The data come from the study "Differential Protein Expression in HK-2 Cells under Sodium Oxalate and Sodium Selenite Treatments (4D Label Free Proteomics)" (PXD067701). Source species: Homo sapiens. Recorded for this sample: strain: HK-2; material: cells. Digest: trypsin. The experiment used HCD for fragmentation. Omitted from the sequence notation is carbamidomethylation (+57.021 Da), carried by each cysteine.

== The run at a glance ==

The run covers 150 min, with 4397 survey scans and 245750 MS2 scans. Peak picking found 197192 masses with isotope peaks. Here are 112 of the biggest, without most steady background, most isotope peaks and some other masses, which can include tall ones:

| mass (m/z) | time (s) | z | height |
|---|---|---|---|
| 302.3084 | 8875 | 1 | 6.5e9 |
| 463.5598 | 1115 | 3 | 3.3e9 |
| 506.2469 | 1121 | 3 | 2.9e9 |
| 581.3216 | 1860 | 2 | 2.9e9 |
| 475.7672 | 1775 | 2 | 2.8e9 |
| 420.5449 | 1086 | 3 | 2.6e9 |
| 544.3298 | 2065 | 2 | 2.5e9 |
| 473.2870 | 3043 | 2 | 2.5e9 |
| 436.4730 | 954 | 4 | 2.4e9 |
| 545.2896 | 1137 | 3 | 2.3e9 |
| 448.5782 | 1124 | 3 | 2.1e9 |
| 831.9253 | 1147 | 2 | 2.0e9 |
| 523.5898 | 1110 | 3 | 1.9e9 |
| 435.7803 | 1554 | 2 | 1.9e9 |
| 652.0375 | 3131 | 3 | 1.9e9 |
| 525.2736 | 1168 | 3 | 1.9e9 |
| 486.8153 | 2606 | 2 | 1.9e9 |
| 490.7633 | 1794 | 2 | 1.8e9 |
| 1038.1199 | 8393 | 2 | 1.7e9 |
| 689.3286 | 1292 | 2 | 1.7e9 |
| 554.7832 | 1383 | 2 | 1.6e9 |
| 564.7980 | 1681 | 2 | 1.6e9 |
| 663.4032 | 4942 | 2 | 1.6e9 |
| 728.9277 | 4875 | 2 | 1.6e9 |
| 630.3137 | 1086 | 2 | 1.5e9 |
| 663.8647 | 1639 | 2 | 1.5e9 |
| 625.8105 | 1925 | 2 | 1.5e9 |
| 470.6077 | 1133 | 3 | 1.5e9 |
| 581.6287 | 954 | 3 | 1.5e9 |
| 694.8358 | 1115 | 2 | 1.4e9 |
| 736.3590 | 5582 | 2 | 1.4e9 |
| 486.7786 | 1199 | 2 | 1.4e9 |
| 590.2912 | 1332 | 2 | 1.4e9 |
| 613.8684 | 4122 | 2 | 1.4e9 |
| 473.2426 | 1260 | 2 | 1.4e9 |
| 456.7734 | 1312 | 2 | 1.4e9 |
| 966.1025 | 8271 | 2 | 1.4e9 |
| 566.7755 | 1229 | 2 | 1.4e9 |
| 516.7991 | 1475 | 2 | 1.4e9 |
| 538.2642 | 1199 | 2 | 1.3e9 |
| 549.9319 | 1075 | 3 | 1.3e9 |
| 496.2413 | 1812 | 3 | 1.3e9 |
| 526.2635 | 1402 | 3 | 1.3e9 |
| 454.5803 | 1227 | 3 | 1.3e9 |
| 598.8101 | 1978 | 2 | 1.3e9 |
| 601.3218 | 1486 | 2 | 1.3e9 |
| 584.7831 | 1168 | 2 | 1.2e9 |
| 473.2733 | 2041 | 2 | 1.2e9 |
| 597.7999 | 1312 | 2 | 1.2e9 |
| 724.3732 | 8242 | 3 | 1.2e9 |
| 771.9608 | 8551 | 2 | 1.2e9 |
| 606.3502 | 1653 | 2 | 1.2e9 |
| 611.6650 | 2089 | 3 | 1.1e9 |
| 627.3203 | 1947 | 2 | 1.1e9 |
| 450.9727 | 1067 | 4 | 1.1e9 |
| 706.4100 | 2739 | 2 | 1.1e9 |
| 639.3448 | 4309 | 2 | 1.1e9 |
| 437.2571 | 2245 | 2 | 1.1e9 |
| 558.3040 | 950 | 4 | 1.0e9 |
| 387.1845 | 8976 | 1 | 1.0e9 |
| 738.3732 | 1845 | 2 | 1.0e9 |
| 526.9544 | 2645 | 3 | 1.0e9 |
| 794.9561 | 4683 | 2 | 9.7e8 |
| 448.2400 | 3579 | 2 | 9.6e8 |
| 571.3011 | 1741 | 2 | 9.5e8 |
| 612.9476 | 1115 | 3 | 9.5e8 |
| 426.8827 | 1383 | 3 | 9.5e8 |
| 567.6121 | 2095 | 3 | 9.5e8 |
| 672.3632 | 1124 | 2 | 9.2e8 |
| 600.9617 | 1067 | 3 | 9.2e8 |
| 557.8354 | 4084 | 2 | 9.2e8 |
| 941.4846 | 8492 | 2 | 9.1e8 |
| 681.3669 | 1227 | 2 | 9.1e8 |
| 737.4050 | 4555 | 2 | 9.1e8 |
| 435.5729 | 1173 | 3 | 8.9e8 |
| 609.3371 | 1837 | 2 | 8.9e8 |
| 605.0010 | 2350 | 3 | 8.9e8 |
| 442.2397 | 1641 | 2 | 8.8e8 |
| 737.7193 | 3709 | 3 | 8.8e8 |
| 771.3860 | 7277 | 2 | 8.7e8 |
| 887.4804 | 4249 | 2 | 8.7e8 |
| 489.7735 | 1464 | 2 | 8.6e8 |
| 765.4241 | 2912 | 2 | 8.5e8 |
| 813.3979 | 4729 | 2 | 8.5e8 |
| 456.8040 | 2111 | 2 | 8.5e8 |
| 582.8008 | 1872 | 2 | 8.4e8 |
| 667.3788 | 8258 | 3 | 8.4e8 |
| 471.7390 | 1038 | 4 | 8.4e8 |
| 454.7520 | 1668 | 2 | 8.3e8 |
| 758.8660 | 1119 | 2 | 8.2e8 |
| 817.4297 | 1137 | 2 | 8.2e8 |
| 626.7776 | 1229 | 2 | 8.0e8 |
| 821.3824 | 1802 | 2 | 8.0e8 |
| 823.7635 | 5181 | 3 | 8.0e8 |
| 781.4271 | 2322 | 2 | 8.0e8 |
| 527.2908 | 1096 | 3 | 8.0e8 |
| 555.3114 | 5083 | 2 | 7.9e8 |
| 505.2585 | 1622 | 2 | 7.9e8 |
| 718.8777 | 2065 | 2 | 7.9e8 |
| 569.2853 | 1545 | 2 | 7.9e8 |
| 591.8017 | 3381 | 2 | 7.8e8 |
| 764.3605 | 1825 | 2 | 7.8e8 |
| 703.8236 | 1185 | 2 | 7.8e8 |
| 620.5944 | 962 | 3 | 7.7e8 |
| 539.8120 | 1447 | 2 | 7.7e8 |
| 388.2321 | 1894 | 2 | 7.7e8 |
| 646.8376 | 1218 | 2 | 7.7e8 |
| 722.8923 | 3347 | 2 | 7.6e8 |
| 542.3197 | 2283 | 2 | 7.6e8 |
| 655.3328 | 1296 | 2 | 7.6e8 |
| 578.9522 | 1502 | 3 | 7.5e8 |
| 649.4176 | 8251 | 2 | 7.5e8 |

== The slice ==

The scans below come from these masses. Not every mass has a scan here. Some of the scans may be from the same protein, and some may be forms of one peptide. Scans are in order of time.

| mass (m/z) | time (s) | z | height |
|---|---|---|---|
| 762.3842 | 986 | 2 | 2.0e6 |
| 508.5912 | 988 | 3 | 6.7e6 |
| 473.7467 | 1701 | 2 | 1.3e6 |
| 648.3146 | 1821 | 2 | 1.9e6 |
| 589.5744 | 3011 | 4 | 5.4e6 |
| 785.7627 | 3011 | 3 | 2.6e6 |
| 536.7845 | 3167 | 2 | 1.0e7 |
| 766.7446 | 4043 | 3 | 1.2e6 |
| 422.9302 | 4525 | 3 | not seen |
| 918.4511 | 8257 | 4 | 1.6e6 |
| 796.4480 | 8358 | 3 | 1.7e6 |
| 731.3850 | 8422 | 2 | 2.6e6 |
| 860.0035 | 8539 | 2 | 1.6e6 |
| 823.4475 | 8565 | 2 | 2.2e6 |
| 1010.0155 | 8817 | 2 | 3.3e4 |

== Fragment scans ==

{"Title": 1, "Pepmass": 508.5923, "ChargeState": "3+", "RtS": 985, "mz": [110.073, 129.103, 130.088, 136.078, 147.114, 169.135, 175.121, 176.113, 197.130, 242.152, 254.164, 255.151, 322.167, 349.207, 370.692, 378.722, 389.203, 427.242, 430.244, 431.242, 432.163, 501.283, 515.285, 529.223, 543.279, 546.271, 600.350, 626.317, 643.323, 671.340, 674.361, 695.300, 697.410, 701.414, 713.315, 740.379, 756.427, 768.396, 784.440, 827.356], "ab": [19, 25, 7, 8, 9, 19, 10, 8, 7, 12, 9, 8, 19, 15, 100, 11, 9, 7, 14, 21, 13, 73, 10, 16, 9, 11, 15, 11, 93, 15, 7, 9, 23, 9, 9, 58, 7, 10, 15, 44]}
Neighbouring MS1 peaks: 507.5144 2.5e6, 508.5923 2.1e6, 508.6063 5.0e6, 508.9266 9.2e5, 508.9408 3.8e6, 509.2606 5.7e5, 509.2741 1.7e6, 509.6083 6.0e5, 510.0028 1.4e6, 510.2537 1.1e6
Assignments: 175.121: y1, 430.244: y4, 501.283: y5, 600.350: y6, 697.410: y7, 349.207: y7++, 432.163: b3, 529.223: b4, 713.315: b6, 827.356: b7, 254.164: y2-H2O, 255.151: y2-NH3, 695.300: b6-H2O, 242.152: int. VAA
Assignment: CRDPPSNPVAASPR, near certain, 99%
Protein: Zinc finger protein 280C (ZNF280C, Q8ND82)

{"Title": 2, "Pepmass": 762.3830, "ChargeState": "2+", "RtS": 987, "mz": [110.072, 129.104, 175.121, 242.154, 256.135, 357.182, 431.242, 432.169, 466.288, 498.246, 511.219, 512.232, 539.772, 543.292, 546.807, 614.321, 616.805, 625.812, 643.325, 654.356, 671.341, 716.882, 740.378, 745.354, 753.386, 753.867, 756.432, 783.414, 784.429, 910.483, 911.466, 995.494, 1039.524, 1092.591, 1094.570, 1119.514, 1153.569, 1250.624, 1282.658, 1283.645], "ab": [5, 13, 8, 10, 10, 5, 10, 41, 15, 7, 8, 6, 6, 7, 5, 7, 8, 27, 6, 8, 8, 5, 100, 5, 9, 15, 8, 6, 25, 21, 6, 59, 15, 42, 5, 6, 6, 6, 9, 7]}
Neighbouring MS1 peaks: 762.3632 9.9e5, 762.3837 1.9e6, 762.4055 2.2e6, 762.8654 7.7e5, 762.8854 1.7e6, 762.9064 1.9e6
Assignments: 175.121: y1, 1092.591: y11, 432.169: b3, 512.232: b9++, 753.867: precursor-NH3++
Assignment: CRDPPSNPVAASPR, toss-up, 60%
Protein: Zinc finger protein 280C (ZNF280C, Q8ND82), if the peptide is right

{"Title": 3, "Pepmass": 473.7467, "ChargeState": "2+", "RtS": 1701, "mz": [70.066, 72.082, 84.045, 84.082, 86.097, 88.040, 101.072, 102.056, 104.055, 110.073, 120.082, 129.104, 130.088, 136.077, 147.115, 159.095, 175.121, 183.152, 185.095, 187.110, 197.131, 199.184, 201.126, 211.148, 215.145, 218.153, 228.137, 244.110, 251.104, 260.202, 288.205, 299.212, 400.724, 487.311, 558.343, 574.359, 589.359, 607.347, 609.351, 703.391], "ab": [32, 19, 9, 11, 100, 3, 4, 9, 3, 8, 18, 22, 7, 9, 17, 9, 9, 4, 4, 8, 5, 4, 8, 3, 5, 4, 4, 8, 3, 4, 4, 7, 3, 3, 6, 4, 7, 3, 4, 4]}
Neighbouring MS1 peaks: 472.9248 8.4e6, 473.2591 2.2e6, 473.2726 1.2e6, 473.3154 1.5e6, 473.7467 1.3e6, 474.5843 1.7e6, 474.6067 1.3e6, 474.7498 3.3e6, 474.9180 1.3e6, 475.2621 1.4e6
Assignments: 175.121: y1, 288.205: y2, 558.343: y5, 84.045: imm. Q-NH3, 86.097: imm. L/I, 88.040: imm. D, 101.072: imm. Q
Assignment: SDWAQALR, long shot, 35%
Protein: Proteasomal ATPase-associated factor 1 (PAAF1, Q9BRP4), if the peptide is right

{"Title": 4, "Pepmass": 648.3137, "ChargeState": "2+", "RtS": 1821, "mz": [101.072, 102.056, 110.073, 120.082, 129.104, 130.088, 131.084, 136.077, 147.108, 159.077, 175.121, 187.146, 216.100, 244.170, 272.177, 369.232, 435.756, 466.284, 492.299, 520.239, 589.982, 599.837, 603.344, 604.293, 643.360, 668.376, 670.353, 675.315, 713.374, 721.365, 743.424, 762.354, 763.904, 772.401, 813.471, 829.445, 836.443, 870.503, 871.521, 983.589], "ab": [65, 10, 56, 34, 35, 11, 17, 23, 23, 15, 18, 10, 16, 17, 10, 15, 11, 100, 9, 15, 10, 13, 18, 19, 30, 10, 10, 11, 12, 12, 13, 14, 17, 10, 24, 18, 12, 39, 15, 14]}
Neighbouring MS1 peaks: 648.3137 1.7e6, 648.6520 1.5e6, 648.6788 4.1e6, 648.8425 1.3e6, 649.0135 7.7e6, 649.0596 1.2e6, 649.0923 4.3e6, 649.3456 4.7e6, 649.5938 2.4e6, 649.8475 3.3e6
Assignments: 175.121: y1, 102.056: imm. E, 110.073: imm. H, 120.082: imm. F
Assignment: STFSDVEAHFR, long shot, 20%; or TLGDTGFM[Oxidation]PPDK picked at isotope +1, long shot, 20%
The evidence is split between these peptides.
Protein: Zinc finger protein 280C (ZNF280C, Q8ND82), if the peptide is right

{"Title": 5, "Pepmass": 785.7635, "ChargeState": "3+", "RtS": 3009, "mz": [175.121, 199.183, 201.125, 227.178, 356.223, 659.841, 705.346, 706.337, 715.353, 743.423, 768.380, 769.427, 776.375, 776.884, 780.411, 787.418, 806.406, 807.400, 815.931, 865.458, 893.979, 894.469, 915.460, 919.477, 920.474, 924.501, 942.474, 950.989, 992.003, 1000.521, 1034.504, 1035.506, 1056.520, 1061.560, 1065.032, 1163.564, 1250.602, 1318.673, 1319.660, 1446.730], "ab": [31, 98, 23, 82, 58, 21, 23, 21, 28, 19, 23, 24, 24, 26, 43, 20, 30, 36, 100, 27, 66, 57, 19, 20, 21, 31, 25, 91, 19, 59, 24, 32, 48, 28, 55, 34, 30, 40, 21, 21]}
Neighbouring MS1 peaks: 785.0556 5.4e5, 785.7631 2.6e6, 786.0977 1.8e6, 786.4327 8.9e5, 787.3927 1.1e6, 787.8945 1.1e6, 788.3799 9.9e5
Assignments: 175.121: y1, 924.501: y8, 1061.560: y9, 1318.673: y12, 659.841: y12++, 1446.730: y13, 780.411: y14++, 815.931: y15++, 865.458: y16++, 893.979: y17++, 950.989: y18++, 1000.521: y19++, 1065.032: y20++, 227.178: b2, 356.223: b3, 769.427: y7-H2O, 715.353: y13-NH3++, 807.400: y15-NH3++, 942.474: y18-NH3++, 992.003: y19-NH3++, 1056.520: y20-NH3++, 199.183: a2
Assignment: LLEVNGVALQGAEHHEAVEALR, near certain, 99%
Protein: Protein scribble homolog (SCRIB, Q14160)

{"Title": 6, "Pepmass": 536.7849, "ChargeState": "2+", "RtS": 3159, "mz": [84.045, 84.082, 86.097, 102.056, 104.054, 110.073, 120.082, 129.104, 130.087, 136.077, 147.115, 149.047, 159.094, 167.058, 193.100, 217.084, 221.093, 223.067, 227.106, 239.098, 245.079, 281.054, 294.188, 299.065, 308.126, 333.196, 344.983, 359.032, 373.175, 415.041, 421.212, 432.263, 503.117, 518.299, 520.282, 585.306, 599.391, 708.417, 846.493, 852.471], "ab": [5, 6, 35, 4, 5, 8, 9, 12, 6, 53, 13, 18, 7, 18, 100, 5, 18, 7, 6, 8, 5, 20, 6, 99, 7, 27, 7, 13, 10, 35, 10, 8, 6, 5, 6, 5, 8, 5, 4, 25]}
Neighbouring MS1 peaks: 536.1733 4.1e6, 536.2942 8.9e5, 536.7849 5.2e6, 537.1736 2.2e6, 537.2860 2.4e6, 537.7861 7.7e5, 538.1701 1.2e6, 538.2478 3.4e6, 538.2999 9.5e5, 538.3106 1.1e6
Assignments: 147.115: y1, 333.196: y2, 432.263: y3, 708.417: y5, 852.471: y7, 221.093: b2, 129.104: y1-H2O, 130.087: y1-NH3, 193.100: a2, 308.126: int. YGS, 421.212: int. GSYL, 84.082: imm. K-NH3, 86.097: imm. L/I, 136.077: imm. Y, 159.094: imm. W
Assignment: GYGSYLVWK, near certain, 99%
Protein: Translocator protein (TSPO, P30536)

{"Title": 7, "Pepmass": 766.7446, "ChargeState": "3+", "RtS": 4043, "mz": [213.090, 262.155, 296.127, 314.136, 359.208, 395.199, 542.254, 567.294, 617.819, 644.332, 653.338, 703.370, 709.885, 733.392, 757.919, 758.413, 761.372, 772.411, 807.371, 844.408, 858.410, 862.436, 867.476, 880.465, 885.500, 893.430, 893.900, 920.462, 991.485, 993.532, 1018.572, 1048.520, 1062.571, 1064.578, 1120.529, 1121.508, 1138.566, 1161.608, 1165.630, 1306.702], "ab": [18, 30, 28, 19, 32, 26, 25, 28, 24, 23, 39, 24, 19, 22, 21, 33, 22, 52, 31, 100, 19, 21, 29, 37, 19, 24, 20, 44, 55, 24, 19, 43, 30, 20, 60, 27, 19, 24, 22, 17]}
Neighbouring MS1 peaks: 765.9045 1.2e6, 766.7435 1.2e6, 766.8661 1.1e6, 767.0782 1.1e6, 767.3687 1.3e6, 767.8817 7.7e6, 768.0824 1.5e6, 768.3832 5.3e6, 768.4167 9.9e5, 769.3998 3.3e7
Assignments: 262.155: y2, 733.392: y7, 880.465: y8, 993.532: y9, 1064.578: y10, 1165.630: y11, 867.476: b9, 567.294: b11++, 617.819: b12++, 653.338: b13++, 709.885: b14++, 862.436: y8-H2O, 644.332: b13-H2O++
Assignment: GRGPELLGSHETALFSVAVDSR, very likely, 90%
Protein: Guanine nucleotide-exchange factor SEC12 (PREB, Q9HCU5)

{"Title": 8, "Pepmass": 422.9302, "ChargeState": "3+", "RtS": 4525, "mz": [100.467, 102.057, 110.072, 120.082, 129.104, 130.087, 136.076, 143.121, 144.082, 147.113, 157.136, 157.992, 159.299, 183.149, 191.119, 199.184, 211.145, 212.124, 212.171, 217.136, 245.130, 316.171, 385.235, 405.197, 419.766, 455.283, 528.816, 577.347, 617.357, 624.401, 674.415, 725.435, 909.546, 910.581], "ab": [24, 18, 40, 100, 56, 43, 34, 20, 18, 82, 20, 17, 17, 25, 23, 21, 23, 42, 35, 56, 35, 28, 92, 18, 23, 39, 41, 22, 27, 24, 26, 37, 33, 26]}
Assignments: 147.113: y1, 725.435: y6, 419.766: y7++, 909.546: y8, 455.283: y8++, 528.816: y9++, 577.347: y10++, 385.235: y10+++, 211.145: b2, 129.104: y1-H2O, 130.087: y1-NH3, 183.149: a2, 217.136: int. PF-CO, 245.130: int. PF, 110.072: imm. H, 120.082: imm. F
Assignment: LPFALTHLNLK, near certain, 99%
Protein: Protein scribble homolog (SCRIB, Q14160)

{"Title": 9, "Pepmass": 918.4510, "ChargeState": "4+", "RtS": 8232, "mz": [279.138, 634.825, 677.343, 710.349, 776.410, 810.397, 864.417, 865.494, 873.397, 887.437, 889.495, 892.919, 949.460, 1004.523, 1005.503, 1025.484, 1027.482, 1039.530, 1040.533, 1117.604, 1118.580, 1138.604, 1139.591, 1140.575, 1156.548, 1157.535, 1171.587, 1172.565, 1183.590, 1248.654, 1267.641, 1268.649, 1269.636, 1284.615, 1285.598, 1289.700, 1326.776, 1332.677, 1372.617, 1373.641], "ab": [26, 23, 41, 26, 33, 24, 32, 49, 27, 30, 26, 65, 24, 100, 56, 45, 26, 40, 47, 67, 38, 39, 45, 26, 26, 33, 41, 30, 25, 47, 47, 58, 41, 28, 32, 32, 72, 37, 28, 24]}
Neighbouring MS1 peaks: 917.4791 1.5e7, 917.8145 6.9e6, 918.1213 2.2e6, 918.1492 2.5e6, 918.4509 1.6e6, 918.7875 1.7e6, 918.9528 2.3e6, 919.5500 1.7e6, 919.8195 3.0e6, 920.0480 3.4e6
Assignments: 1171.587: y10, 864.417: y15++, 892.919: y16++, 949.460: y17++, 1005.503: y26+++, 887.437: b9, 1183.590: b12, 1267.641: y11-NH3, 1268.649: y11-NH3 isotope
Assignment: IAGTNAEVMPAQWEFQIGPCEGISMGDHLWVAR, toss-up, 60%
Protein: Glutamine synthetase (GLUL, P15104), if the peptide is right
Probably co-isolated: FEALAAHDALVELSGAMNTTACSLMK [z=3] - 810.397: y7, 1025.484: y9, 1039.530: b10, 1138.604: b11

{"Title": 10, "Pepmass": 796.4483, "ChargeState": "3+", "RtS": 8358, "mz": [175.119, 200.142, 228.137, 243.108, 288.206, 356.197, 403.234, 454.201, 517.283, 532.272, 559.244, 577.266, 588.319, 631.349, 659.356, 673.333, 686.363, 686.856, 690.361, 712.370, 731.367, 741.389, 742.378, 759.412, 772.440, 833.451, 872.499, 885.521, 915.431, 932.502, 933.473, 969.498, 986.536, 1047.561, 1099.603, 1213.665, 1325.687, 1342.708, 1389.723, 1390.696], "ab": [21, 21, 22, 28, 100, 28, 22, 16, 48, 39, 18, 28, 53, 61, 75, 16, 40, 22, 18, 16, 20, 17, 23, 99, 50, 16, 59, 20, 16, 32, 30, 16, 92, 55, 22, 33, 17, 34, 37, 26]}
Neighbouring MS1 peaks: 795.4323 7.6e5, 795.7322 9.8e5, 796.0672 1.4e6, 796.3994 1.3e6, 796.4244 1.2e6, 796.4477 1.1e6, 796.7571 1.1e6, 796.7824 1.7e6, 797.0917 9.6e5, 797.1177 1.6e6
Assignments: 403.234: y5, 517.283: y7, 588.319: y8, 659.356: y9, 772.440: y10, 885.521: y11, 1047.561: b9, 1389.723: b13, 200.142: y2-H2O
Assignment: FPLYALQVDPSTGLLIAAGGGGAAK, very likely, 90%
Protein: Guanine nucleotide-exchange factor SEC12 (PREB, Q9HCU5)

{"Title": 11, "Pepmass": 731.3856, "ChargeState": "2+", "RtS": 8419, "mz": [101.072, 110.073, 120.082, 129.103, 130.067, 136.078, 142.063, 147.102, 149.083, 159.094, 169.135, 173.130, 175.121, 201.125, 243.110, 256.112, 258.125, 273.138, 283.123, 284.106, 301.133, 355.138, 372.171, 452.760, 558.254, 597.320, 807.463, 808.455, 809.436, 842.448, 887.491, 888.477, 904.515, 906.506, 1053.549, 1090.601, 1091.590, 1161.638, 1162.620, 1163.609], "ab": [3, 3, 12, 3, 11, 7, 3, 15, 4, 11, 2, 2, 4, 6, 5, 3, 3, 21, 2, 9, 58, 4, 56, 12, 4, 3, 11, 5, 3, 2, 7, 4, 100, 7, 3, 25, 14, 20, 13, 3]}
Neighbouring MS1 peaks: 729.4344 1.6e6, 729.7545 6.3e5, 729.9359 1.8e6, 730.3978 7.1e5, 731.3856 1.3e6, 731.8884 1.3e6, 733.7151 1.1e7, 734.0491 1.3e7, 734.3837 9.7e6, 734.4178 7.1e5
Assignments: 175.121: y1, 597.320: y5, 807.463: y7, 904.515: y8, 452.760: y8++, 1090.601: y9, 1161.638: y10, 301.133: b2, 372.171: b3, 558.254: b4, 887.491: y8-NH3, 283.123: b2-H2O, 284.106: b2-NH3, 273.138: a2, 258.125: int. WA, 120.082: imm. F, 159.094: imm. W
Assignment: NWAWPPIFFGAR, near certain, 99%
Protein: Translocator protein (TSPO, P30536)

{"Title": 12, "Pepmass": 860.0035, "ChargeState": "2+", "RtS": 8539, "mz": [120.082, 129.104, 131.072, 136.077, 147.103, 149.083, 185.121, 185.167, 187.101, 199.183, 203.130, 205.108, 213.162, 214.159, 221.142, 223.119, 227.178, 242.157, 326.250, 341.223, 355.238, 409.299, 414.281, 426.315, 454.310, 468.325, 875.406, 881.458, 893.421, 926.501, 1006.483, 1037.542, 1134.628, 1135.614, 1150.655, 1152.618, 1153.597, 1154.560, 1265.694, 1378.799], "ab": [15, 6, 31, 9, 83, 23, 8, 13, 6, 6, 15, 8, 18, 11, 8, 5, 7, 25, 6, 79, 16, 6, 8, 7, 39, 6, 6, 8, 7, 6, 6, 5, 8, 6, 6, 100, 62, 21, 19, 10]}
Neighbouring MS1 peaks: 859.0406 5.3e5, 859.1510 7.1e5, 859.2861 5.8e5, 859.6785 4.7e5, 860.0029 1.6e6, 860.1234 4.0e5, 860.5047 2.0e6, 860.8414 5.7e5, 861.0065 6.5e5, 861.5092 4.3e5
Assignments: 926.501: y8, 1152.618: y10, 1265.694: y11, 1378.799: y12, 213.162: b2, 341.223: b3, 454.310: b4, 129.104: y1-H2O, 1037.542: y9-H2O, 185.167: a2, 426.315: a4, 199.183: int. II-CO, 227.178: int. II, 355.238: int. LQI, 468.325: int. LQII, 120.082: imm. F
Assignment: VLQIIPESMFTSLLK, very likely, 90%
Protein: WASH complex subunit 5 (WASHC5, Q12768)

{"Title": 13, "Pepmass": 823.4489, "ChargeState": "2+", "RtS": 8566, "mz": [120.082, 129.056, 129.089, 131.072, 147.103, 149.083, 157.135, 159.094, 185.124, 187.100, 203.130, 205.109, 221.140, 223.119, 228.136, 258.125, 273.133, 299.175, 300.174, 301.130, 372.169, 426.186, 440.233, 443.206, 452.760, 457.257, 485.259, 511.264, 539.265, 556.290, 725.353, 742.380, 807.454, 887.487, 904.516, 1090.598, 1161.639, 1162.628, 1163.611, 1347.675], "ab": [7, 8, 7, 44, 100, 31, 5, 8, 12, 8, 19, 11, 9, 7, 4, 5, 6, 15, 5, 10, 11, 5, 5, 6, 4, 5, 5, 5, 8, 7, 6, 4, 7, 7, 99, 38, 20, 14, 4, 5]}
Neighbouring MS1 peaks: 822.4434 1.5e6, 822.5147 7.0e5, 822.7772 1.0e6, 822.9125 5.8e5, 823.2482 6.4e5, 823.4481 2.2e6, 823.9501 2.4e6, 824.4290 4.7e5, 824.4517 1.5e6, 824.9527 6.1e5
Against scan 11, the neutral mass is about 184.13 Da heavier. The peaks in common include scan 11's y7, y8, y8++, y9 and y10. Shifted by that mass: that scan's b2 to 485.259 (b4 here), b3 to 556.290 (b5 here), b4 to 742.380 (b6 here).
Assignments: 807.454: y7, 904.516: y8, 452.760: y8++, 1090.598: y9, 1161.639: y10, 299.175: b3, 485.259: b4, 556.290: b5, 742.380: b6, 887.487: y8-NH3, 539.265: b5-NH3, 725.353: b6-NH3, 157.135: a2, 228.136: int. LN, 258.125: int. WA, 372.169: int. NWA, 120.082: imm. F, 159.094: imm. W
Assignment: ALNWAWPPIFFGAR, very likely, 90%
Protein: Translocator protein (TSPO, P30536)

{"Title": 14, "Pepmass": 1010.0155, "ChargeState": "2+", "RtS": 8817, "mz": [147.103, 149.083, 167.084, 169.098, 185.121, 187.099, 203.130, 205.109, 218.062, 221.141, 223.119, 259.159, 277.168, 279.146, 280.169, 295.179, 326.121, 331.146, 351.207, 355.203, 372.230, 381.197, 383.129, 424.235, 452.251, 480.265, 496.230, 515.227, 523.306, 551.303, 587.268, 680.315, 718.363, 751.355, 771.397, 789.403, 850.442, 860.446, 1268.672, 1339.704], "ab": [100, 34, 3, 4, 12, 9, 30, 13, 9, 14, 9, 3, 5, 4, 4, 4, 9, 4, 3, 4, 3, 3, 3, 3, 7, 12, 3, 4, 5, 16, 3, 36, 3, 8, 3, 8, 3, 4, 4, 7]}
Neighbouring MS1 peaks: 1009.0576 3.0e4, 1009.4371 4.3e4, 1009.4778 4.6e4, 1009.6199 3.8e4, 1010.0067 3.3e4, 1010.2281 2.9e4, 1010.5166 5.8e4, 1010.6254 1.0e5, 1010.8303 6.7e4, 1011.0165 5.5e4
Assignments: 326.121: y2, 496.230: y4, 680.315: y6, 751.355: y7, 169.098: b2, 551.303: b5, 850.442: b8, 1268.672: b12, 1339.704: b13, 523.306: a5, 331.146: int. LGC, 355.203: int. PSLG, 381.197: int. PPW, 480.265: int. PPWV
Assignment: APPWVPAMGFTLAPSLGCF, very likely, 90%
Protein: Translocator protein (TSPO, P30536)

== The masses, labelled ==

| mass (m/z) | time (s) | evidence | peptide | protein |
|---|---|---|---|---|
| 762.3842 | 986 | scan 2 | CRDPPSNPVAASPR (uncertain) | ZNF280C, if the peptide is right |
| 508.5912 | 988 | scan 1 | CRDPPSNPVAASPR | ZNF280C |
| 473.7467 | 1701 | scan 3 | SDWAQALR (only a guess) | PAAF1, if the peptide is right |
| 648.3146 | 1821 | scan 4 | STFSDVEAHFR (only a guess) | ZNF280C, if the peptide is right |
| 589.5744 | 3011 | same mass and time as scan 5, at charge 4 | LLEVNGVALQGAEHHEAVEALR | SCRIB |
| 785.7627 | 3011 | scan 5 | LLEVNGVALQGAEHHEAVEALR | SCRIB |
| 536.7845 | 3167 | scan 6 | GYGSYLVWK | TSPO |
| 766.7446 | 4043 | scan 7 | GRGPELLGSHETALFSVAVDSR | PREB |
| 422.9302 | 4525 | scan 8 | LPFALTHLNLK | SCRIB |
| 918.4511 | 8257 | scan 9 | IAGTNAEVMPAQWEFQIGPCEGISMGDHLWVAR (uncertain) | GLUL, if the peptide is right |
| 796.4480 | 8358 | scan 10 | FPLYALQVDPSTGLLIAAGGGGAAK | PREB |
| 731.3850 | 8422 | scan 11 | NWAWPPIFFGAR | TSPO |
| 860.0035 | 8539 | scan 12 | VLQIIPESMFTSLLK | WASHC5 |
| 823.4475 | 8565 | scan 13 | ALNWAWPPIFFGAR | TSPO |
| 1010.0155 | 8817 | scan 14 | APPWVPAMGFTLAPSLGCF | TSPO |

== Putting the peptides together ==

- Scans 5 and 8: 2 peptides of Protein scribble homolog (SCRIB, Q14160). These scans cover residues 373-383 and 780-801 of its 1655 residues.
- Scans 6, 11, 13 and 14: 4 peptides of Translocator protein (TSPO, P30536). These scans cover residues 2-20, 61-69 and 90-103 of its 169 residues.
- Scans 7 and 10: 2 peptides of Guanine nucleotide-exchange factor SEC12 (PREB, Q9HCU5). These scans cover residues 14-38 and 356-377 of its 417 residues.